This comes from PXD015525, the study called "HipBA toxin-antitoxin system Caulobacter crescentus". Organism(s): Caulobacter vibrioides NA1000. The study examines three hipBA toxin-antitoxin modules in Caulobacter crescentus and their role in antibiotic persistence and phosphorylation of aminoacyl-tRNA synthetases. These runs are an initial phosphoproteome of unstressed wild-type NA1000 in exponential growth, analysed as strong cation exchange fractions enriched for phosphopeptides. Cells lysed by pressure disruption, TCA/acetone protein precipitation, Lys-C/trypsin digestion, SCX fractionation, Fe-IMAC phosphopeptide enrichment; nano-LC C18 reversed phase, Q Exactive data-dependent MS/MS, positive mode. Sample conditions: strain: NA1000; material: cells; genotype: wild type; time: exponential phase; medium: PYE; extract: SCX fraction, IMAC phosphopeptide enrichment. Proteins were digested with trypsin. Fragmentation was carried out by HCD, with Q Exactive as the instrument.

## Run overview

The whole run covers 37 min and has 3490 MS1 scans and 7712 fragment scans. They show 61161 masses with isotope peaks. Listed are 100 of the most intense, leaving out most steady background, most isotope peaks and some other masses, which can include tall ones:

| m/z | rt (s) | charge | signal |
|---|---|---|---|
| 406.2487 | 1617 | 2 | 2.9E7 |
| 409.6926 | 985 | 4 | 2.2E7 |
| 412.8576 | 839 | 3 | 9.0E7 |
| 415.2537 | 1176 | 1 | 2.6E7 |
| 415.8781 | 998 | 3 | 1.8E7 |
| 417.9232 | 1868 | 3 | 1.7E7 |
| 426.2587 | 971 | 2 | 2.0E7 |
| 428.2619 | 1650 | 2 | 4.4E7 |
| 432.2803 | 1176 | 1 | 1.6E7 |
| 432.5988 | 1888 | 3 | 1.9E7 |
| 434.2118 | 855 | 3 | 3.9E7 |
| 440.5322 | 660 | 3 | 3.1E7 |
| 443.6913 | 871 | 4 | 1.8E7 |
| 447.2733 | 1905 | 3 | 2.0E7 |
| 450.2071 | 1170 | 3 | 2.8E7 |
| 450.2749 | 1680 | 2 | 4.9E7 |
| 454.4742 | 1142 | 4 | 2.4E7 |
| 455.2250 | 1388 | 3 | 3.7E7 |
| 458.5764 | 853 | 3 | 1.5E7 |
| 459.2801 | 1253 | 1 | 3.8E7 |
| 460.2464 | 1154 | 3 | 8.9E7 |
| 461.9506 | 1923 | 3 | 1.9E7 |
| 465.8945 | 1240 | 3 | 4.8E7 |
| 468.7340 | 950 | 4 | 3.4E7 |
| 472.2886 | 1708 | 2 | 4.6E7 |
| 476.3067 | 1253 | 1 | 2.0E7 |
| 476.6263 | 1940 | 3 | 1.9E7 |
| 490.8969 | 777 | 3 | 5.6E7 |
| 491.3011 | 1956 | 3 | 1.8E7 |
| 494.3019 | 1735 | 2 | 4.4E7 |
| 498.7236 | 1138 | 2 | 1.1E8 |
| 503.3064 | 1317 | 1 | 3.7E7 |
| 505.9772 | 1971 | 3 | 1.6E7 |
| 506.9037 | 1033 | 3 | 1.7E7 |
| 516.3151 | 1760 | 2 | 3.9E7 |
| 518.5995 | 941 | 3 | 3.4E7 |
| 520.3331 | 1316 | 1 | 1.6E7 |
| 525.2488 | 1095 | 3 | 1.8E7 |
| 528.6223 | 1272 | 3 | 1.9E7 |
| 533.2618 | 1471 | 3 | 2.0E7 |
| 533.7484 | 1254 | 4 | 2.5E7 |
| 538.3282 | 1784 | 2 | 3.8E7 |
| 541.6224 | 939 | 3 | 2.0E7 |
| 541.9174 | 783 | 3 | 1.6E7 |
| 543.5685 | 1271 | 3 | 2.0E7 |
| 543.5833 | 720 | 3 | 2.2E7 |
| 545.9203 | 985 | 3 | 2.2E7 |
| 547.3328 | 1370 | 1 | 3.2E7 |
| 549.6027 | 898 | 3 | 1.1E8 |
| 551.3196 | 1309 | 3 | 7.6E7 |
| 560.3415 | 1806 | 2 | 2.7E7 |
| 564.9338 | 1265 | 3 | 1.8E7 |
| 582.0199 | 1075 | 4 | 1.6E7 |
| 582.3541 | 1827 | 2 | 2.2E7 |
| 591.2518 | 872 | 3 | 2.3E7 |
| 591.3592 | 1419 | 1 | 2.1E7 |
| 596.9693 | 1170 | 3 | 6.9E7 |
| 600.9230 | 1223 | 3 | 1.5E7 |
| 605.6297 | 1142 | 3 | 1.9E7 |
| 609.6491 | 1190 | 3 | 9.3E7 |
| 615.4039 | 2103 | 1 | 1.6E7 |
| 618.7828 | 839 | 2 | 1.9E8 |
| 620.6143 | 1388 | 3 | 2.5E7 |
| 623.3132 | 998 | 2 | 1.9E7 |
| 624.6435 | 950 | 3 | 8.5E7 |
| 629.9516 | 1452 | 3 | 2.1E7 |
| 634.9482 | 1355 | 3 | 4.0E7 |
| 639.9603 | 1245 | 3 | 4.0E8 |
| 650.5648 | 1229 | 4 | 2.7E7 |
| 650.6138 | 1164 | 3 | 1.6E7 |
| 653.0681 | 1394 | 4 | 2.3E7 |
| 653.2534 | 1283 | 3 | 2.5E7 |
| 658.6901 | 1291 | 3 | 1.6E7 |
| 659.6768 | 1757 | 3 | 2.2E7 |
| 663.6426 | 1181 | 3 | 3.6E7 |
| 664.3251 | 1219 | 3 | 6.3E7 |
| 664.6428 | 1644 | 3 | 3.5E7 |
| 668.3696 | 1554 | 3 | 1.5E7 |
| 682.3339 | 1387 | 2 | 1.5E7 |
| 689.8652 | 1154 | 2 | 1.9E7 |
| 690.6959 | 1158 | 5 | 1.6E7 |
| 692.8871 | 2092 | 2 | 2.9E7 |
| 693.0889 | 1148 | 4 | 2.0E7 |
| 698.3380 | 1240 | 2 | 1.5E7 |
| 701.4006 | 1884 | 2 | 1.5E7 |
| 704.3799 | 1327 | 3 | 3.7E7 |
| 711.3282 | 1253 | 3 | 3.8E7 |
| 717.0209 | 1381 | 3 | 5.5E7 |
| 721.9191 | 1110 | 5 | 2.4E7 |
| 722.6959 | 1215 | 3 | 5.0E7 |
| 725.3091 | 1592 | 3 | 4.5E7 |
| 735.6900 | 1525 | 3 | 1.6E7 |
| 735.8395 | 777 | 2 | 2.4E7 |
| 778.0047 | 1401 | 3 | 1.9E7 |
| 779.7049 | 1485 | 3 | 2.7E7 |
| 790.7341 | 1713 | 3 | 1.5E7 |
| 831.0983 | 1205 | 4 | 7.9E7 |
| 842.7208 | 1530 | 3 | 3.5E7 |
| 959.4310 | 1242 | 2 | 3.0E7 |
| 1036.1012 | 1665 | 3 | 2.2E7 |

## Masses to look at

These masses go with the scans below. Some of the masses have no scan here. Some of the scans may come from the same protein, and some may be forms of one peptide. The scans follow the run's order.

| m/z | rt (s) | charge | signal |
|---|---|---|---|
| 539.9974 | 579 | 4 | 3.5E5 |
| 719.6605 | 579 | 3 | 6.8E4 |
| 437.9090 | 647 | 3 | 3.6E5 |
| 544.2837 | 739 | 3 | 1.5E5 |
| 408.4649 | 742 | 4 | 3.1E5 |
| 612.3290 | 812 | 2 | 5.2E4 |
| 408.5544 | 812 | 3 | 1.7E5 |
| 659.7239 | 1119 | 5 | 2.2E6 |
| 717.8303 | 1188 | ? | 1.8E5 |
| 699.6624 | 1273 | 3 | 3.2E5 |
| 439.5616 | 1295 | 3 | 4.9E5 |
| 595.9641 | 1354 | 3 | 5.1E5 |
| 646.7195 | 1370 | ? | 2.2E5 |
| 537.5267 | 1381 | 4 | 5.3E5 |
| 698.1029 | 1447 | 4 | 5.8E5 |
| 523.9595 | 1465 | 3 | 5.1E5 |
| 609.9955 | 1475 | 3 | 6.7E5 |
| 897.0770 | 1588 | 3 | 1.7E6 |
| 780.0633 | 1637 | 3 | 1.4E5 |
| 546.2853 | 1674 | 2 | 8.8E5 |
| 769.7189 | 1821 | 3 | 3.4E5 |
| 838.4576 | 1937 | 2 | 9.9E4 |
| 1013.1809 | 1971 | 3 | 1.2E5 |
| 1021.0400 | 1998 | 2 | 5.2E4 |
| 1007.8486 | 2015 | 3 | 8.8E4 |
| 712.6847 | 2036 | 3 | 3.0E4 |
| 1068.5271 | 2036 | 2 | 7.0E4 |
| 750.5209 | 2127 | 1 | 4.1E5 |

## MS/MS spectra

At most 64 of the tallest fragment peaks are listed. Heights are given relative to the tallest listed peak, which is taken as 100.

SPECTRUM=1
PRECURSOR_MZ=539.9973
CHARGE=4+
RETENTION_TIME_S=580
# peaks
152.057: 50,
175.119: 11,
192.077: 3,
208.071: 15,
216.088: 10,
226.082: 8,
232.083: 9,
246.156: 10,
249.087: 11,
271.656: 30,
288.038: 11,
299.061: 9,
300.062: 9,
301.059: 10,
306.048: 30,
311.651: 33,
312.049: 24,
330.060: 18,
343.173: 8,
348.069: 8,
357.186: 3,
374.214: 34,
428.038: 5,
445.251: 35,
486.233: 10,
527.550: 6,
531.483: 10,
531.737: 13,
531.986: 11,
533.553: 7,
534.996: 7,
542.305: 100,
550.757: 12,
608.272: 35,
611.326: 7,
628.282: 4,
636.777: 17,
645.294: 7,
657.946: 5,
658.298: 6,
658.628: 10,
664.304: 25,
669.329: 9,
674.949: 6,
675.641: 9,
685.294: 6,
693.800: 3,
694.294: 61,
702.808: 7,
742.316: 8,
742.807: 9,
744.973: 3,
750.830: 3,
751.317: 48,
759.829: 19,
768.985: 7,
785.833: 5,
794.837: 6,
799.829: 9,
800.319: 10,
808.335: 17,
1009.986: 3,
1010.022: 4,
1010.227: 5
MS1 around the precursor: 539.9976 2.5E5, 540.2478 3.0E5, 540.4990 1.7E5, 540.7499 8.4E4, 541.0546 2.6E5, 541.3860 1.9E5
Match: ARDASGGREAEDGDNNPAQAR
Chance of being right: 99%
Source protein: Alpha2 macroglobulin domain-containing extracellular protein (CCNA_03686, A0A0H3CDR9)
Peaks accounted for: [(175.119, "y1"), (246.156, "y2"), (374.214, "y3"), (445.251, "y4"), (542.305, "y5"), (271.656, "y5^2"), (693.800, "y13^2"), (343.173, "b3"), (486.233, "b10^2"), (550.757, "b11^2"), (608.272, "b12^2"), (636.777, "b13^2"), (694.294, "b14^2"), (751.317, "b15^2"), (808.335, "b16^2"), (357.186, "y3-17"), (685.294, "b14-18^2"), (742.316, "b15-18^2"), (742.807, "b15-17^2"), (799.829, "b16-17^2")]

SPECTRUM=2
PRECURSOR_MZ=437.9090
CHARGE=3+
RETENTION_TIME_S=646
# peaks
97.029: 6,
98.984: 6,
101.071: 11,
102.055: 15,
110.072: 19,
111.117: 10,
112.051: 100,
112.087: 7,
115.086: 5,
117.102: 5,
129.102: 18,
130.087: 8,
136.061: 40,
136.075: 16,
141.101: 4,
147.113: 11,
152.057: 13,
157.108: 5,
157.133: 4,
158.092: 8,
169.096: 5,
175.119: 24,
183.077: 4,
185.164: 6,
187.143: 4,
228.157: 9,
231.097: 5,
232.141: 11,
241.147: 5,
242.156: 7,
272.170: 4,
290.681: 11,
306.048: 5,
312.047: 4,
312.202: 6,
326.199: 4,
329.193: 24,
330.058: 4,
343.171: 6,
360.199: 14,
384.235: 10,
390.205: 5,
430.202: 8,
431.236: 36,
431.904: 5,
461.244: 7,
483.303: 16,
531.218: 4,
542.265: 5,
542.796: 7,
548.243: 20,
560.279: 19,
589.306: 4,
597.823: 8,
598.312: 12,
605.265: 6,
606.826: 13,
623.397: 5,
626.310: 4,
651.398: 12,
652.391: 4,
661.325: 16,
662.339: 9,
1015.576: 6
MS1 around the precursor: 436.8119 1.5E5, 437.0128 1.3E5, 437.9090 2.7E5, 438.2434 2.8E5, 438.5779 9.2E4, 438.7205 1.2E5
Match: VQRVPATEAQGR
Chance of being right: 99%
Source protein: Peptide chain release factor 1 (prfA, Q9A9V5)
Peaks accounted for: [(175.119, "y1"), (232.141, "y2"), (360.199, "y3"), (431.236, "y4"), (560.279, "y5"), (661.325, "y6"), (542.796, "y10^2"), (606.826, "y11^2"), (384.235, "b3"), (483.303, "b4"), (242.156, "b4^2"), (290.681, "b5^2"), (651.398, "b6"), (326.199, "b6^2"), (157.108, "y1-18"), (158.092, "y1-17"), (343.171, "y3-17"), (542.265, "y5-18"), (597.823, "y11-18^2"), (598.312, "y11-17^2"), (623.397, "a6"), (431.904, "precursor-18^3"), (101.071, "immonium Q"), (102.055, "immonium E"), (112.087, "immonium R-17")]

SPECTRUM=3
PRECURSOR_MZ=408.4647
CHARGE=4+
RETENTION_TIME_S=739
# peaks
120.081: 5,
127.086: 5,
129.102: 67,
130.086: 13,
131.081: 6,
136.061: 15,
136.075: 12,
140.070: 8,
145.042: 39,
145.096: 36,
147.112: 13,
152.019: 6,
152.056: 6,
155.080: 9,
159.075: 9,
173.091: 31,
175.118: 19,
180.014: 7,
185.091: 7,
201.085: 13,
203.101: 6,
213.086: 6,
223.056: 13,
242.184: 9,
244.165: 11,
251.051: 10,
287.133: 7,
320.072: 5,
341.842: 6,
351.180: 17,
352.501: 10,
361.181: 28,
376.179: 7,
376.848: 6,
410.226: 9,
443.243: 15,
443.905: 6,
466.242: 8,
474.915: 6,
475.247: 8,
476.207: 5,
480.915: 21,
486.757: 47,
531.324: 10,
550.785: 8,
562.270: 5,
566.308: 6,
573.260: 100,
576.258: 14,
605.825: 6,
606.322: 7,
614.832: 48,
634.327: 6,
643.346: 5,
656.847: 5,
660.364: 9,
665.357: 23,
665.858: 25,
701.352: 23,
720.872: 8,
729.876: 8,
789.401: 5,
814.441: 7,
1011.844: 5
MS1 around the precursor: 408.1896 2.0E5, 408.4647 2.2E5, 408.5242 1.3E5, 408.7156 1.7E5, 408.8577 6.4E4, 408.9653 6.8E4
Match: TAETPRVSEEERVK
Chance of being right: 99%
Source protein: Probable potassium transport system protein Kup (kup, B8GXM1)
Peaks accounted for: [(147.112, "y1"), (531.324, "y4"), (660.364, "y5"), (789.401, "y6"), (566.308, "y9^2"), (614.832, "y10^2"), (410.226, "y10^3"), (665.357, "y11^2"), (443.905, "y11^3"), (729.876, "y12^2"), (173.091, "b2"), (129.102, "y1-18"), (130.086, "y1-17"), (643.346, "y5-17"), (605.825, "y10-18^2"), (606.322, "y10-17^2"), (656.847, "y11-17^2"), (720.872, "y12-18^2"), (155.080, "b2-18"), (145.096, "a2"), (665.858, "y11^2 iso1")]

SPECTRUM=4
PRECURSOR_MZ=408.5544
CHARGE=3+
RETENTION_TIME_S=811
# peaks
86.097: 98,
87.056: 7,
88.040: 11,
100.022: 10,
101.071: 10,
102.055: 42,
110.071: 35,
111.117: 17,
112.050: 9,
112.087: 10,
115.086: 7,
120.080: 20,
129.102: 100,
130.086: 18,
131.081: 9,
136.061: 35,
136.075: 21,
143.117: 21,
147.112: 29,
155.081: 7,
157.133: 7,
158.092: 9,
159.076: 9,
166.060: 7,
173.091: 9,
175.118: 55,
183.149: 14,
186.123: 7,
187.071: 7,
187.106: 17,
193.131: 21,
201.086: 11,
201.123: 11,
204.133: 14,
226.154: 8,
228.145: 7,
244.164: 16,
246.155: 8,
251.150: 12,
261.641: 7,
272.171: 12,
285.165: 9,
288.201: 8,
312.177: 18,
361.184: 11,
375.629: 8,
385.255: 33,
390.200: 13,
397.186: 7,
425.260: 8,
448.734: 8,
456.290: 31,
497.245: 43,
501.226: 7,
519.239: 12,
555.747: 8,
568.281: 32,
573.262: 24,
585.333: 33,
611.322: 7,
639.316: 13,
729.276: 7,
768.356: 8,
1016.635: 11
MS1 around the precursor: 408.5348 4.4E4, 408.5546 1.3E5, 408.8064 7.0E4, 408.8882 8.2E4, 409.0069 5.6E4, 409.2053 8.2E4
Match: RAGPDAAEAPIR
Chance of being right: 99%
Source protein: 3'(2'),5'-bisphosphate nucleotidase CysQ (cysQ, A0A0H3CCK9)
Peaks accounted for: [(175.118, "y1"), (288.201, "y2"), (385.255, "y3"), (193.131, "y3^2"), (456.290, "y4"), (585.333, "y5"), (228.145, "b2"), (285.165, "b3"), (497.245, "b5"), (568.281, "b6"), (639.316, "b7"), (768.356, "b8"), (158.092, "y1-17"), (611.322, "a7"), (86.097, "immonium L/I"), (88.040, "immonium D"), (102.055, "immonium E"), (112.087, "immonium R-17")]

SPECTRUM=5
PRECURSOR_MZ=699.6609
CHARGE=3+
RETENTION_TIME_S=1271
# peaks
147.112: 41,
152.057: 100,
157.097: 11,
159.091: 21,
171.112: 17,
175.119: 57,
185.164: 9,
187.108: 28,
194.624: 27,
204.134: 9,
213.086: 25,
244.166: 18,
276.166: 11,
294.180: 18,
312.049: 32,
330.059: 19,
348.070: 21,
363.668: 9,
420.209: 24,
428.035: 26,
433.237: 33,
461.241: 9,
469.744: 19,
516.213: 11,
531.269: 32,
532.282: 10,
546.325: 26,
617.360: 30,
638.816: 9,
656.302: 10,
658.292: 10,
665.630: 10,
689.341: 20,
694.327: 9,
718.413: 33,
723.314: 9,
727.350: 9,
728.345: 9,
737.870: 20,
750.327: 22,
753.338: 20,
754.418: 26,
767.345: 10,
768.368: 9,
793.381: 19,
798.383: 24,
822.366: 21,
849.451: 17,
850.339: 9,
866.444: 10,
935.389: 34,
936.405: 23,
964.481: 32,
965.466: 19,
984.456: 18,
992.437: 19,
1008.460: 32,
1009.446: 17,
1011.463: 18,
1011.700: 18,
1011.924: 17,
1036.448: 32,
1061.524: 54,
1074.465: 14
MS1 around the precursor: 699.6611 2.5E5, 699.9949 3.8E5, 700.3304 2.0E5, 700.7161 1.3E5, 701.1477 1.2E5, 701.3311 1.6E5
Match: WDRYEANTPDMTAIGGTAK
Chance of being right: 99%
Source protein: NUP-family purine nucleoside permease (CCNA_00187, A0A0H3C3Z4)
Peaks accounted for: [(147.112, "y1"), (433.237, "y5"), (546.325, "y6"), (617.360, "y7"), (718.413, "y8"), (849.451, "y9"), (964.481, "y10"), (1061.524, "y11"), (531.269, "y11^2"), (638.816, "y13^2"), (750.327, "b5"), (935.389, "b7"), (1036.448, "b8"), (1008.460, "a8"), (516.213, "internal PDMTA"), (159.091, "immonium W")]

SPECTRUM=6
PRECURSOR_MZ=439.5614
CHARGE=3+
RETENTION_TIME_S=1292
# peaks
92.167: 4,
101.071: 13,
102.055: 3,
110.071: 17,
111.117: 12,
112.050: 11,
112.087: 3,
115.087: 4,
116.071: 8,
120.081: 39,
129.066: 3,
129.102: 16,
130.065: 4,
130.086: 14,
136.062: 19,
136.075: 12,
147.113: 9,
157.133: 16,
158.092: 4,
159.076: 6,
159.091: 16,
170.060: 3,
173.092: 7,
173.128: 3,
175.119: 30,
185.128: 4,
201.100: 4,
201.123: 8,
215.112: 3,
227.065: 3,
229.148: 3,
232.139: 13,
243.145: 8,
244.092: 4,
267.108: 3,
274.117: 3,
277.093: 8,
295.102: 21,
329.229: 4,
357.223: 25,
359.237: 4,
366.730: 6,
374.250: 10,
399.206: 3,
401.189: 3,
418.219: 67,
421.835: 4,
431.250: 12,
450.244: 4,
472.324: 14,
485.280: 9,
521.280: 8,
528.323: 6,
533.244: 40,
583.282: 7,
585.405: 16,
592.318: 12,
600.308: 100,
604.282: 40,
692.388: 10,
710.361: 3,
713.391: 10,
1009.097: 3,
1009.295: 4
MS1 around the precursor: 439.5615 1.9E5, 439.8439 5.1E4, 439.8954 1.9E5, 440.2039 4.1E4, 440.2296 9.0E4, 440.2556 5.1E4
Match: RTVQDLADWGR
Chance of being right: 99%
Source protein: 3'(2'),5'-bisphosphate nucleotidase CysQ (cysQ, A0A0H3CCK9)
Peaks accounted for: [(175.119, "y1"), (232.139, "y2"), (418.219, "y3"), (533.244, "y4"), (604.282, "y5"), (357.223, "b3"), (485.280, "b4"), (243.145, "b4^2"), (600.308, "b5"), (713.391, "b6"), (158.092, "y1-17"), (215.112, "y2-17"), (401.189, "y3-17"), (201.100, "y3-17^2"), (583.282, "b5-17"), (329.229, "a3"), (157.133, "internal LA-28"), (173.128, "internal TV-28"), (185.128, "internal LA"), (201.123, "internal TV"), (244.092, "internal QD"), (101.071, "immonium Q"), (112.087, "immonium R-17"), (159.091, "immonium W")]

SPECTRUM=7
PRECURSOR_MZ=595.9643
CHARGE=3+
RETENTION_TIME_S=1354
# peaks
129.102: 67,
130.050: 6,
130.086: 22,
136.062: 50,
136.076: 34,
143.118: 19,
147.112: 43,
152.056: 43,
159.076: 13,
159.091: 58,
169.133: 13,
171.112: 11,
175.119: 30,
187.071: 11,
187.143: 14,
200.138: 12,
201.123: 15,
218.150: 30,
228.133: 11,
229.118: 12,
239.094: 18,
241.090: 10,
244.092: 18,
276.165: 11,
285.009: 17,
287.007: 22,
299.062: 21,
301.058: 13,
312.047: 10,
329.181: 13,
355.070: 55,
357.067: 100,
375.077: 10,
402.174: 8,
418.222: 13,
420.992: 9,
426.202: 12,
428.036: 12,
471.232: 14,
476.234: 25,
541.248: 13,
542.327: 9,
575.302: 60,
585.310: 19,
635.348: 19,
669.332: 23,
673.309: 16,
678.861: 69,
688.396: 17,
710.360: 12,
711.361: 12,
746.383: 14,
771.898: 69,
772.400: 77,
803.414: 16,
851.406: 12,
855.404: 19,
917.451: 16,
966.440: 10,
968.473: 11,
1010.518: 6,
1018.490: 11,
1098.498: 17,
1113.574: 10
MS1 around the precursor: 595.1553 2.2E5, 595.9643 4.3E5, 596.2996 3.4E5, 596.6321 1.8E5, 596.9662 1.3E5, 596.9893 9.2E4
Match: GGEWSRPVNDIVEEAK
Chance of being right: 99%
Source protein: tRNA-2-methylthio-N(6)-dimethylallyladenosine synthase (miaB, A0A0H3C5U7)
Peaks accounted for: [(147.112, "y1"), (218.150, "y2"), (476.234, "y4"), (575.302, "y5"), (688.396, "y6"), (803.414, "y7"), (917.451, "y8"), (1113.574, "y10"), (635.348, "y11^2"), (678.861, "y12^2"), (771.898, "y13^2"), (244.092, "b3"), (673.309, "b6"), (1098.498, "b10"), (129.102, "y1-18"), (130.086, "y1-17"), (200.138, "y2-18"), (201.123, "y2-17"), (329.181, "y3-18"), (851.406, "b8-18"), (966.440, "b9-17"), (159.091, "immonium W"), (772.400, "y13^2 iso1")]

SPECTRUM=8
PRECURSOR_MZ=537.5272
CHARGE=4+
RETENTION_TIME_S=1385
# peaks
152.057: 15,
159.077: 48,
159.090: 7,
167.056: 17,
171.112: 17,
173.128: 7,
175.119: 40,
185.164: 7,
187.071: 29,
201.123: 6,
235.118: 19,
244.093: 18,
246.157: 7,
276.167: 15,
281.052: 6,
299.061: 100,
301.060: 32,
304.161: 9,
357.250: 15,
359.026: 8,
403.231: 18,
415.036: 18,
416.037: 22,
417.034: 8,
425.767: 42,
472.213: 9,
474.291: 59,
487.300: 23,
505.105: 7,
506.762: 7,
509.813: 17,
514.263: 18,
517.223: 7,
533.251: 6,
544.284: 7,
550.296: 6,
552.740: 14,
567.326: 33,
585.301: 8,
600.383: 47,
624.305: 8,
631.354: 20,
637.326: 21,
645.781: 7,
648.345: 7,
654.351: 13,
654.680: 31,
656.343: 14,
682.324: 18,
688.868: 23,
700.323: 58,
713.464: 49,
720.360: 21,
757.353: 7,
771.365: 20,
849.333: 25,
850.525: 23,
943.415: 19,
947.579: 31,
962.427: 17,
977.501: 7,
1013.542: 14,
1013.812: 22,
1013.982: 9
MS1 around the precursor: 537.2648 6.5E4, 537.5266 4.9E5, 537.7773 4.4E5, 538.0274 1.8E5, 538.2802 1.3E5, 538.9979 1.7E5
Match: DAERLDADGADAPHLIQLAR
Chance of being right: 99%
Source protein: precorrin-2 dehydrogenase (CCNA_00024, A0A0H3C2J6)
Peaks accounted for: [(175.119, "y1"), (246.157, "y2"), (487.300, "y4"), (600.383, "y5"), (713.464, "y6"), (850.525, "y7"), (425.767, "y7^2"), (947.579, "y8"), (474.291, "y8^2"), (509.813, "y9^2"), (567.326, "y10^2"), (631.354, "y12^2"), (688.868, "y13^2"), (654.351, "y18^3"), (187.071, "b2"), (472.213, "b4"), (585.301, "b5"), (700.323, "b6"), (771.365, "b7"), (943.415, "b9"), (682.324, "b6-18"), (159.077, "a2"), (235.118, "internal PH"), (244.093, "internal ADG"), (514.263, "internal ERLD")]

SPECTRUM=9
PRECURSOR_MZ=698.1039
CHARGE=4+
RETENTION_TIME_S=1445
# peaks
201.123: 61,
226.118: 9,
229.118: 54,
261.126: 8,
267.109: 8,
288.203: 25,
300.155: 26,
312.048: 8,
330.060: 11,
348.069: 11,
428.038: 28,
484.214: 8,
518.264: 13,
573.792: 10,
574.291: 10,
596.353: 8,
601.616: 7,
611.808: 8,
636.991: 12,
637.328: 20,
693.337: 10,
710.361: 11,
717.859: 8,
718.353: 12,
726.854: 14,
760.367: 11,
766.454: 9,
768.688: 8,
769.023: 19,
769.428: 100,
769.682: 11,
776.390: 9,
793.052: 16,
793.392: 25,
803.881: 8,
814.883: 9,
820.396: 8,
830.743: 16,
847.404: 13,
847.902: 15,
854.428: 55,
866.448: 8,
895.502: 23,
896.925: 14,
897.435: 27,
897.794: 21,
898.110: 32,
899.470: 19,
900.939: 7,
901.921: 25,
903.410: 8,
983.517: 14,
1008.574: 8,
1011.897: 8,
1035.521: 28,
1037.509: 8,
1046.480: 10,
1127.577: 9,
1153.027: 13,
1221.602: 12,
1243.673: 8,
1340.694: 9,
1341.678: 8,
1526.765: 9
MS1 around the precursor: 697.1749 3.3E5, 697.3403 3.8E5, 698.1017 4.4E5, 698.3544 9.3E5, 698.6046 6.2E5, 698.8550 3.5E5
Match: VEALVDREALSGDNVWHEPSPAEIR
Chance of being right: 99%
Source protein: Ferrous iron transport protein B (CCNA_00749, A0A0H3C5G5)
Peaks accounted for: [(288.203, "y2"), (769.428, "y7"), (1035.521, "y9"), (518.264, "y9^2"), (1221.602, "y10"), (717.859, "y12^2"), (803.881, "y14^2"), (847.404, "y15^2"), (793.052, "y21^3"), (830.743, "y22^3"), (854.428, "y23^3"), (897.435, "y24^3"), (229.118, "b2"), (300.155, "b3"), (983.517, "b9"), (726.854, "b14-17^2"), (776.390, "b15-17^2"), (201.123, "a2"), (267.109, "internal HE"), (793.392, "y21^3 iso1"), (847.902, "y15^2 iso1")]

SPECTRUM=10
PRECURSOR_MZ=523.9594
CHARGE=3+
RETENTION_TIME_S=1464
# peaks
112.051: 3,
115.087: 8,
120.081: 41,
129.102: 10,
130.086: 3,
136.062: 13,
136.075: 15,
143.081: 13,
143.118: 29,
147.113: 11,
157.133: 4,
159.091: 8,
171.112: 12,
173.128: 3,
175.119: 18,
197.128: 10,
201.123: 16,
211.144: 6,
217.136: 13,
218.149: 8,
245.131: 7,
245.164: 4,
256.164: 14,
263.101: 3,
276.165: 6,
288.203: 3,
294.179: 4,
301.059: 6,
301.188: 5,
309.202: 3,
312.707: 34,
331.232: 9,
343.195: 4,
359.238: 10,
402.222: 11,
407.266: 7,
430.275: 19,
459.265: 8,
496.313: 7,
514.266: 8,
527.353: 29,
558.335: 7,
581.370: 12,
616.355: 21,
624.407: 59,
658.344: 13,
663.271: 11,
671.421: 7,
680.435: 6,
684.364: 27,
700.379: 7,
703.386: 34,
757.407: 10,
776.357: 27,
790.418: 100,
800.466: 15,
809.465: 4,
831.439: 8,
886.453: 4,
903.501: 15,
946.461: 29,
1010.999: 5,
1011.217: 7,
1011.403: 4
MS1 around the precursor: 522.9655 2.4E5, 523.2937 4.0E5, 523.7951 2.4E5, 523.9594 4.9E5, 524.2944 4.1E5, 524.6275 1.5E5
Match: GLIREDFDPPVLAK
Chance of being right: 99%
Source protein: Indole-3-glycerol phosphate synthase (trpC, B8GWP9)
Peaks accounted for: [(147.113, "y1"), (218.149, "y2"), (331.232, "y3"), (527.353, "y5"), (624.407, "y6"), (312.707, "y6^2"), (700.379, "y12^2"), (171.112, "b2"), (684.364, "b6"), (831.439, "b7"), (946.461, "b8"), (129.102, "y1-18"), (130.086, "y1-17"), (201.123, "y2-17"), (276.165, "b5-18^2"), (143.118, "a2"), (197.128, "internal PV"), (263.101, "internal DF"), (294.179, "internal PPV"), (407.266, "internal PPVL"), (120.081, "immonium F")]

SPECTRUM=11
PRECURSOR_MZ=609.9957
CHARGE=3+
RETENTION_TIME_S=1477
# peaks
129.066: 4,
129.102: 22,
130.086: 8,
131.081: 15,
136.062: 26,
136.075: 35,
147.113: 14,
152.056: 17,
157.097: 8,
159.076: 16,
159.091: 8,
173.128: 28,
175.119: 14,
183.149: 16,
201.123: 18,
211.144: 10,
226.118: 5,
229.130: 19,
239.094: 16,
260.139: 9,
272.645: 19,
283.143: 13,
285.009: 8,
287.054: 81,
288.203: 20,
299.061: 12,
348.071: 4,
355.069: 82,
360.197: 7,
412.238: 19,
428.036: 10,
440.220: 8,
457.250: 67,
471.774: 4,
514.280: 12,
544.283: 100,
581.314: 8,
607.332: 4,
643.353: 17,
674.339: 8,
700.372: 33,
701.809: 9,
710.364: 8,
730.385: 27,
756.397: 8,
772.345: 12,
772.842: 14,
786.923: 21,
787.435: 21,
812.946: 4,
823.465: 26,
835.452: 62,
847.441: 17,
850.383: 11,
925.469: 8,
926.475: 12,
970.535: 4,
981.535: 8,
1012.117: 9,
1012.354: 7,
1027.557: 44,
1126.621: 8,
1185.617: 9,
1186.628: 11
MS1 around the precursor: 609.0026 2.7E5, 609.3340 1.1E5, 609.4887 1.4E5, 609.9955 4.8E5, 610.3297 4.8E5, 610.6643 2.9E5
Match: ASPLIRVEDFGVSPQGR
Chance of being right: 99%
Source protein: Peptidase, M14 family (CCNA_00313, A0A0H3C5L8)
Peaks accounted for: [(175.119, "y1"), (360.197, "y3"), (457.250, "y4"), (229.130, "y4^2"), (544.283, "y5"), (272.645, "y5^2"), (643.353, "y6"), (700.372, "y7"), (847.441, "y8"), (730.385, "y13^2"), (786.923, "y14^2"), (835.452, "y15^2"), (159.076, "b2"), (981.535, "b9"), (1185.617, "b11"), (440.220, "y4-17"), (131.081, "a2"), (1186.628, "b11 iso1")]

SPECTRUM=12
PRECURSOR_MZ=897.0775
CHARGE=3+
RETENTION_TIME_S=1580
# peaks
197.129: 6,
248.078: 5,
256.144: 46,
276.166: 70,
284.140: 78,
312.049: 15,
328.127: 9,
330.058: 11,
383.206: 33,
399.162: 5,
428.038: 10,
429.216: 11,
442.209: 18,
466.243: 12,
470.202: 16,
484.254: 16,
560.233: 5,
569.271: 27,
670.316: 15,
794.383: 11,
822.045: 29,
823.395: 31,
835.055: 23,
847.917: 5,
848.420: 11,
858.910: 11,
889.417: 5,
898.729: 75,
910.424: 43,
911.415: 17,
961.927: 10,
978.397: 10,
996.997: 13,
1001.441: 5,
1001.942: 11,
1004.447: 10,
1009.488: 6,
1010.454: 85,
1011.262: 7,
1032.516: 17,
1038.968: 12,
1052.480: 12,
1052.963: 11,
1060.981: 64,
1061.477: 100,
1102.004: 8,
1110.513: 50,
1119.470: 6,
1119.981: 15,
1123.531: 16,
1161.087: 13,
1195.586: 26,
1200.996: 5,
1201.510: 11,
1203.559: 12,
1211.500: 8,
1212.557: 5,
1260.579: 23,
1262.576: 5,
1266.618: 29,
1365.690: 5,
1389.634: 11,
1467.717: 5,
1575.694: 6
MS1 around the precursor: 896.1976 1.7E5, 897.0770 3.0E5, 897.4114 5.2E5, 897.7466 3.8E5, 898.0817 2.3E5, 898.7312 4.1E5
Match: ADPWVTPFEADAEHNVSPTYADTR
Chance of being right: 99%
Source protein: Peptidase, M14 family (CCNA_00313, A0A0H3C5L8)
Peaks accounted for: [(276.166, "y2"), (823.395, "y7"), (910.424, "y8"), (1009.488, "y9"), (1123.531, "y10"), (1260.579, "y11"), (1389.634, "y12"), (1575.694, "y14"), (961.927, "y17^2"), (1010.454, "y18^2"), (1060.981, "y19^2"), (1110.513, "y20^2"), (1203.559, "y21^2"), (835.055, "y22^3"), (470.202, "b4"), (569.271, "b5"), (670.316, "b6"), (1001.441, "y18-18^2"), (1001.942, "y18-17^2"), (1102.004, "y20-17^2"), (442.209, "a4"), (256.144, "internal PW-28"), (284.140, "internal PW"), (383.206, "internal PWV"), (484.254, "internal PWVT"), (560.233, "internal PFEAD"), (1061.477, "y19^2 iso1")]

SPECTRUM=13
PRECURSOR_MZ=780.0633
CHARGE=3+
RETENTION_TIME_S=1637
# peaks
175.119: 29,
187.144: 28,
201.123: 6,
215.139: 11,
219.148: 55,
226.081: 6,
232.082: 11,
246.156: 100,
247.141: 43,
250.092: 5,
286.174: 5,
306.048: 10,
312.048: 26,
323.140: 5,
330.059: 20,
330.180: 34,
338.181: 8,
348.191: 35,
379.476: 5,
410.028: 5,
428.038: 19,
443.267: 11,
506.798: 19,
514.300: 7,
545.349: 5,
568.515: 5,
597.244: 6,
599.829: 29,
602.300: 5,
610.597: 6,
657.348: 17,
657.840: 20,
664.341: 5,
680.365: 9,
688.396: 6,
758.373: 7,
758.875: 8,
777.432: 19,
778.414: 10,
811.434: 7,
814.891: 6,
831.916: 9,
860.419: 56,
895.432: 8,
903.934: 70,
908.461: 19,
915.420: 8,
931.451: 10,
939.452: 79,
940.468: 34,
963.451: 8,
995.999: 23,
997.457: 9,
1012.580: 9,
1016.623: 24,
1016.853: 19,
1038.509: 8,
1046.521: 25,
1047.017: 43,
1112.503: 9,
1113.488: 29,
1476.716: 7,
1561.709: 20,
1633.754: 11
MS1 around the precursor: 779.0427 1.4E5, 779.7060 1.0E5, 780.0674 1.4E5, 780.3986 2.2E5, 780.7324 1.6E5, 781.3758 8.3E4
Match: FVTLASGFSDDADALPIRTDAR
Chance of being right: 99%
Source protein: Pirin-like protein CC_1473 (CC_1473, P58113)
Peaks accounted for: [(175.119, "y1"), (246.156, "y2"), (1012.580, "y9"), (506.798, "y9^2"), (599.829, "y11^2"), (657.348, "y12^2"), (758.373, "y14^2"), (831.916, "y15^2"), (860.419, "y16^2"), (903.934, "y17^2"), (939.452, "y18^2"), (995.999, "y19^2"), (1046.521, "y20^2"), (247.141, "b2"), (348.191, "b3"), (1047.017, "b20^2"), (811.434, "y7-17"), (895.432, "y17-17^2"), (330.180, "b3-18"), (443.267, "b4-18"), (514.300, "b5-18"), (1038.509, "b20-17^2"), (219.148, "a2"), (187.144, "internal TL-28"), (201.123, "internal VT"), (215.139, "internal TL"), (286.174, "internal TLA"), (758.875, "y14^2 iso1")]

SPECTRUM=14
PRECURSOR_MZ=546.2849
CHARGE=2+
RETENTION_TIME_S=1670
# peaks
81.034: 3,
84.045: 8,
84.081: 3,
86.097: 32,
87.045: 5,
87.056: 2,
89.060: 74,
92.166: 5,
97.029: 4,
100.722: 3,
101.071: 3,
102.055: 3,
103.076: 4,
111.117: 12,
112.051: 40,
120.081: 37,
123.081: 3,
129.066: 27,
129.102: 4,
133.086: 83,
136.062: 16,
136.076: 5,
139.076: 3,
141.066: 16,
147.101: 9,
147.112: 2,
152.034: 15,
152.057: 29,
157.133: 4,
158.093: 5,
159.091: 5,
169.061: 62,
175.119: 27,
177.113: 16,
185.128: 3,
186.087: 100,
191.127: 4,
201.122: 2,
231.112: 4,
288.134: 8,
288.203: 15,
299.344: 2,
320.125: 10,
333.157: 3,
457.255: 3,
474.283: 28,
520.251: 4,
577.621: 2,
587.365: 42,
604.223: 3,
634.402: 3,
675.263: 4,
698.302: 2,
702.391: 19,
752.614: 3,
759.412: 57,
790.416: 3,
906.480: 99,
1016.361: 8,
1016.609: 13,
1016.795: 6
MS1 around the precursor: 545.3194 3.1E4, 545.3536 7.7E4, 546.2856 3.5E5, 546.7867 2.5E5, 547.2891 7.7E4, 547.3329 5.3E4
Match: GQFGDIWLR
Chance of being right: 99%
Source protein: Porphyromonas-type peptidyl-arginine deiminase (CCNA_00211, A0A0H3C5E1)
Peaks accounted for: [(175.119, "y1"), (288.203, "y2"), (474.283, "y3"), (587.365, "y4"), (702.391, "y5"), (759.412, "y6"), (906.480, "y7"), (186.087, "b2"), (333.157, "b3"), (457.255, "y3-17"), (169.061, "b2-17"), (158.093, "a2"), (320.125, "internal FGD"), (84.045, "immonium Q-17"), (86.097, "immonium L/I"), (101.071, "immonium Q"), (120.081, "immonium F"), (159.091, "immonium W")]

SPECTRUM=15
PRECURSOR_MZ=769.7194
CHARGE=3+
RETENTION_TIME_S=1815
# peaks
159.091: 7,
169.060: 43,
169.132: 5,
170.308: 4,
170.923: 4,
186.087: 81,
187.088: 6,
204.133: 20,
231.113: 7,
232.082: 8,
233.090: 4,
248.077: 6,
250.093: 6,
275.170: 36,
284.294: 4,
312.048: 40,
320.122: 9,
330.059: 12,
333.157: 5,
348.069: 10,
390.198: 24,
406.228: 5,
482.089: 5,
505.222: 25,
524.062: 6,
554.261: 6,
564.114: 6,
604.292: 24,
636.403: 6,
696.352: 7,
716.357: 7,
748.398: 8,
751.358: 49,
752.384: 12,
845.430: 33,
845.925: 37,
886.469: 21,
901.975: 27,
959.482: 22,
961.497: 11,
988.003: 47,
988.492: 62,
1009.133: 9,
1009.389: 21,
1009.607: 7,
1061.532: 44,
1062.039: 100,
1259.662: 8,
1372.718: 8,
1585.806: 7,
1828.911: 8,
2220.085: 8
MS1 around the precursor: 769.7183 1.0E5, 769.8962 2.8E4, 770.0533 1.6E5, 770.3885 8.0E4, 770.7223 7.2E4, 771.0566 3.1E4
Match: GQFGDIWLRDTGPIFVDDAGK
Chance of being right: 99%
Source protein: Porphyromonas-type peptidyl-arginine deiminase (CCNA_00211, A0A0H3C5E1)
Peaks accounted for: [(204.133, "y2"), (275.170, "y3"), (390.198, "y4"), (505.222, "y5"), (604.292, "y6"), (751.358, "y7"), (961.497, "y9"), (752.384, "y14^2"), (845.430, "y15^2"), (988.003, "y18^2"), (1061.532, "y19^2"), (186.087, "b2"), (333.157, "b3"), (959.482, "b17^2"), (187.088, "y4-17^2"), (169.060, "b2-17"), (320.122, "internal FGD"), (159.091, "immonium W"), (845.925, "y15^2 iso1"), (1062.039, "y19^2 iso1")]

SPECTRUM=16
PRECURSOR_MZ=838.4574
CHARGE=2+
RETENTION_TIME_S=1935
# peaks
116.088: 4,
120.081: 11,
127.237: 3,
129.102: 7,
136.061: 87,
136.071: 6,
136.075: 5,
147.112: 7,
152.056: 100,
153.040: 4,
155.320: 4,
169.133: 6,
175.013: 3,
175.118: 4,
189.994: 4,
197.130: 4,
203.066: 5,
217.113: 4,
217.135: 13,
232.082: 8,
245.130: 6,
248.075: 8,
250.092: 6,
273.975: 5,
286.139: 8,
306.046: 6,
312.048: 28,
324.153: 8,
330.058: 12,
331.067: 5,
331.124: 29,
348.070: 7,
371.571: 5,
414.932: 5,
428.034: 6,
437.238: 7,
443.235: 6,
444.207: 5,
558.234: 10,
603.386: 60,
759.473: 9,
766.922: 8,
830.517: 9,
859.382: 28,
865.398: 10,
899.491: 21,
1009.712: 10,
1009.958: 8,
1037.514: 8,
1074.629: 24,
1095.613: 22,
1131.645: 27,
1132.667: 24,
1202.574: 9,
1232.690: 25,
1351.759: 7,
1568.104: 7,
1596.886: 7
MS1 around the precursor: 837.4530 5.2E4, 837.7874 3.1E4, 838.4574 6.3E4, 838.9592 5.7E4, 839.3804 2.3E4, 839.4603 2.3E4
Match: SDQLTGPFAGVPFLVK
Chance of being right: 99%
Source protein: Amidase family protein (CCNA_01384, A0A0H3C7T1)
Peaks accounted for: [(147.112, "y1"), (603.386, "y5"), (759.473, "y7"), (830.517, "y8"), (1074.629, "y10"), (1131.645, "y11"), (1232.690, "y12"), (203.066, "b2"), (331.124, "b3"), (444.207, "b4"), (129.102, "y1-18"), (120.081, "immonium F")]

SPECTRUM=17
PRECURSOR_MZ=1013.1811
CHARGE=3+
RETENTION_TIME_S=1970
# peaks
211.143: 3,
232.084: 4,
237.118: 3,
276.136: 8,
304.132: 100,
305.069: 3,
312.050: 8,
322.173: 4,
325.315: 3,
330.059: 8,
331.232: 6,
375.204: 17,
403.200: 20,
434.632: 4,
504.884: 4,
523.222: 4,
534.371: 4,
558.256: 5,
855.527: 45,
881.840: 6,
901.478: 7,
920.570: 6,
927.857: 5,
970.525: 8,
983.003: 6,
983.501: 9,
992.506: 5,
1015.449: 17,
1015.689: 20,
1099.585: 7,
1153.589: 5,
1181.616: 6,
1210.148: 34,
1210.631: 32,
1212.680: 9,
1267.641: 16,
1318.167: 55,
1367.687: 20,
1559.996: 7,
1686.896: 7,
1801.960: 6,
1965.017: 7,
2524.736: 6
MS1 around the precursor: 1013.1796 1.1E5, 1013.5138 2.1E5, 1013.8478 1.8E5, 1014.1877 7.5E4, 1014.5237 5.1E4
Match: GM[Oxidation]VVTDGGNLIYDMASGKIEDPTALAAALK
Chance of being right: 90%
Source protein: Ribose-5-phosphate isomerase A (rpiA, B8GYT0)
Peaks accounted for: [(331.232, "y3"), (855.527, "y9"), (1099.585, "y11"), (1212.680, "y12"), (1686.896, "y17"), (901.478, "y18^2"), (1965.017, "y19"), (983.003, "y19^2"), (1181.616, "y23^2"), (1267.641, "y25^2"), (1318.167, "y26^2"), (1367.687, "y27^2"), (304.132, "b3"), (403.200, "b4"), (276.136, "a3"), (375.204, "a4"), (523.222, "internal IYDM"), (983.501, "y19^2 iso1")]

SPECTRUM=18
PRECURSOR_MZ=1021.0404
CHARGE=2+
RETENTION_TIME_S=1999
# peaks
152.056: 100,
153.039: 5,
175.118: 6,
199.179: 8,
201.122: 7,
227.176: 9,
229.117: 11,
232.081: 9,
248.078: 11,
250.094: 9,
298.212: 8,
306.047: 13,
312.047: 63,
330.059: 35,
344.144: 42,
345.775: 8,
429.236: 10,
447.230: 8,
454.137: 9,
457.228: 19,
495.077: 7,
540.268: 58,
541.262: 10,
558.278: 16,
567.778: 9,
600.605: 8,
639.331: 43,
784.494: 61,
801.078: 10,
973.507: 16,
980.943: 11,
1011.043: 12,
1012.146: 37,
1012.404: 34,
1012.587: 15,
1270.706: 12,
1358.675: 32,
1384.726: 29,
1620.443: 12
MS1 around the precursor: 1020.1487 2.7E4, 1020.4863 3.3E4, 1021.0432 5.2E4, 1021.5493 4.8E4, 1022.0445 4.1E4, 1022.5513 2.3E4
Match: [Formyl]-TVDLTVDGADEIGPGLSLIK
Chance of being right: 40%
Source protein: Ribose-5-phosphate isomerase A (rpiA, B8GYT0), if the peptide is right
Peaks accounted for: [(784.494, "y8"), (1384.726, "y14"), (229.117, "b2"), (344.144, "b3"), (457.228, "b4"), (558.278, "b5"), (540.268, "b5-18"), (639.331, "b6-18"), (201.122, "a2"), (429.236, "a4")]

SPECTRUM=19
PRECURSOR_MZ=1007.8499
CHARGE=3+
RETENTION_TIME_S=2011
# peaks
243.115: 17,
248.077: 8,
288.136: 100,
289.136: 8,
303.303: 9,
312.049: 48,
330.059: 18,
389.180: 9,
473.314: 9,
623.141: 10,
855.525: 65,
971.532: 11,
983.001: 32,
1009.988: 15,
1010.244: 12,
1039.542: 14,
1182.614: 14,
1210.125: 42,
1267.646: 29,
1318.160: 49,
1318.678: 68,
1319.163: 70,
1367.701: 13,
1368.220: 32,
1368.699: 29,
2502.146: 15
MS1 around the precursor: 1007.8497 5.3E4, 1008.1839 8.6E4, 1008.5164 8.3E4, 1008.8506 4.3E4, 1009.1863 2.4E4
Compared with scan 17, the neutral mass is about 15.99 Da lighter. Shared peaks include that scan's y9, y19^2, y25^2, y26^2 and y27^2. Shifted by that mass: that scan's b3 to 288.136.
Match: GMVVTDGGNLIYDMASGKIEDPTALAAALK
Chance of being right: 90%
Source protein: Ribose-5-phosphate isomerase A (rpiA, B8GYT0)
Peaks accounted for: [(473.314, "y5"), (855.525, "y9"), (983.001, "y19^2"), (1039.542, "y20^2"), (1210.125, "y24^2"), (1267.646, "y25^2"), (1318.160, "y26^2"), (1367.701, "y27^2"), (288.136, "b3")]

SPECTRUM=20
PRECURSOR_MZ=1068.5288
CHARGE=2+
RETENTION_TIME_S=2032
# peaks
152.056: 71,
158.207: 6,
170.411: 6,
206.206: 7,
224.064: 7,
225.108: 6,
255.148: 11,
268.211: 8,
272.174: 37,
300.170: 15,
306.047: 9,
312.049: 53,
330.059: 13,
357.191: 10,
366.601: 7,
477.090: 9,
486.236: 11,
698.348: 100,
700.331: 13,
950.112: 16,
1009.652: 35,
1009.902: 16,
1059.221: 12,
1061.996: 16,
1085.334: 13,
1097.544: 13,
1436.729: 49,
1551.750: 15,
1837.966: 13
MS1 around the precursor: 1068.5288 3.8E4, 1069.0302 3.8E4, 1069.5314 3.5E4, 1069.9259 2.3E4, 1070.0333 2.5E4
Match: WLGEVDPEIWNVPFYGSK
Chance of being right: 90%
Source protein: Peptidase, M14 family (CCNA_00313, A0A0H3C5L8)
Peaks accounted for: [(698.348, "y6"), (1097.544, "y9"), (1436.729, "y12"), (1551.750, "y13"), (300.170, "b2"), (357.191, "b3"), (486.236, "b4"), (700.331, "b6"), (272.174, "a2")]

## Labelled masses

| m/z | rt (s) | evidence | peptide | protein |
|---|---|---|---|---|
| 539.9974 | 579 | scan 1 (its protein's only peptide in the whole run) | ARDASGGREAEDGDNNPAQAR | Alpha2 macroglobulin domain-containing extracellular protein (A0A0H3CDR9) (rests on one peptide) |
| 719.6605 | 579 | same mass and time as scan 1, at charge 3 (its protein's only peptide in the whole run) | ARDASGGREAEDGDNNPAQAR | Alpha2 macroglobulin domain-containing extracellular protein (A0A0H3CDR9) (rests on one peptide) |
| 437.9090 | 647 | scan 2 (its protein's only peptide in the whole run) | VQRVPATEAQGR | prfA (rests on one peptide) |
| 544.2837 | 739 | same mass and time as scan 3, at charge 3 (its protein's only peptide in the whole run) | TAETPRVSEEERVK | kup (rests on one peptide) |
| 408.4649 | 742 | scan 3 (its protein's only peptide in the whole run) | TAETPRVSEEERVK | kup (rests on one peptide) |
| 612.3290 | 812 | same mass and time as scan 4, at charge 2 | RAGPDAAEAPIR | cysQ |
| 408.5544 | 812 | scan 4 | RAGPDAAEAPIR | cysQ |
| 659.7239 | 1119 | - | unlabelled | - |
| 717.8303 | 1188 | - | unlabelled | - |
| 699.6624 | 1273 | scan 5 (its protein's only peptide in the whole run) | WDRYEANTPDMTAIGGTAK | NUP-family purine nucleoside permease (A0A0H3C3Z4) (rests on one peptide) |
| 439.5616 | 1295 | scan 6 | RTVQDLADWGR | cysQ |
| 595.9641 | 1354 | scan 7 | GGEWSRPVNDIVEEAK | miaB |
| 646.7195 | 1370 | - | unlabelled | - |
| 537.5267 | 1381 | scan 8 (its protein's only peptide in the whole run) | DAERLDADGADAPHLIQLAR | precorrin-2 dehydrogenase (A0A0H3C2J6) (rests on one peptide) |
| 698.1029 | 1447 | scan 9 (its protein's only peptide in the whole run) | VEALVDREALSGDNVWHEPSPAEIR | Ferrous iron transport protein B (A0A0H3C5G5) (rests on one peptide) |
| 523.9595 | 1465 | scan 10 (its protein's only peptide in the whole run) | GLIREDFDPPVLAK | trpC (rests on one peptide) |
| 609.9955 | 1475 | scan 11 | ASPLIRVEDFGVSPQGR | Peptidase, M14 family (A0A0H3C5L8) |
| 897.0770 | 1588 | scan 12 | ADPWVTPFEADAEHNVSPTYADTR | Peptidase, M14 family (A0A0H3C5L8) |
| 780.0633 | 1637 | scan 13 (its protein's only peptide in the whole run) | FVTLASGFSDDADALPIRTDAR | CC_1473 (rests on one peptide) |
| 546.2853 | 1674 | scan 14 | GQFGDIWLR | Porphyromonas-type peptidyl-arginine deiminase (A0A0H3C5E1) |
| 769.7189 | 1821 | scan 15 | GQFGDIWLRDTGPIFVDDAGK | Porphyromonas-type peptidyl-arginine deiminase (A0A0H3C5E1) |
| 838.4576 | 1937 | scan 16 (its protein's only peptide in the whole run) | SDQLTGPFAGVPFLVK | Amidase family protein (A0A0H3C7T1) (rests on one peptide) |
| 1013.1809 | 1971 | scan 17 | GM[Oxidation]VVTDGGNLIYDMASGKIEDPTALAAALK | rpiA |
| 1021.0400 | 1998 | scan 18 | [Formyl]-TVDLTVDGADEIGPGLSLIK (only a guess) | rpiA, if the peptide is right |
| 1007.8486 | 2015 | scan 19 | GMVVTDGGNLIYDMASGKIEDPTALAAALK | rpiA |
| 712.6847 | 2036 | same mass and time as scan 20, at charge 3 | WLGEVDPEIWNVPFYGSK | Peptidase, M14 family (A0A0H3C5L8) |
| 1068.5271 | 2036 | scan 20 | WLGEVDPEIWNVPFYGSK | Peptidase, M14 family (A0A0H3C5L8) |
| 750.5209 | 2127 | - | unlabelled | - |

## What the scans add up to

- Scans 4 and 6: 2 peptides of 3'(2'),5'-bisphosphate nucleotidase CysQ (cysQ, A0A0H3CCK9). These scans cover residues 6-16 and 146-157 of its 265 residues.
- Scans 11, 12 and 20: 3 peptides of Peptidase, M14 family (CCNA_00313, A0A0H3C5L8). These scans cover residues 52-75, 84-100 and 404-421 of its 609 residues.
- Scans 14 and 15: 2 peptides of Porphyromonas-type peptidyl-arginine deiminase (CCNA_00211, A0A0H3C5E1). These scans cover residues 79-99 of its 335 residues.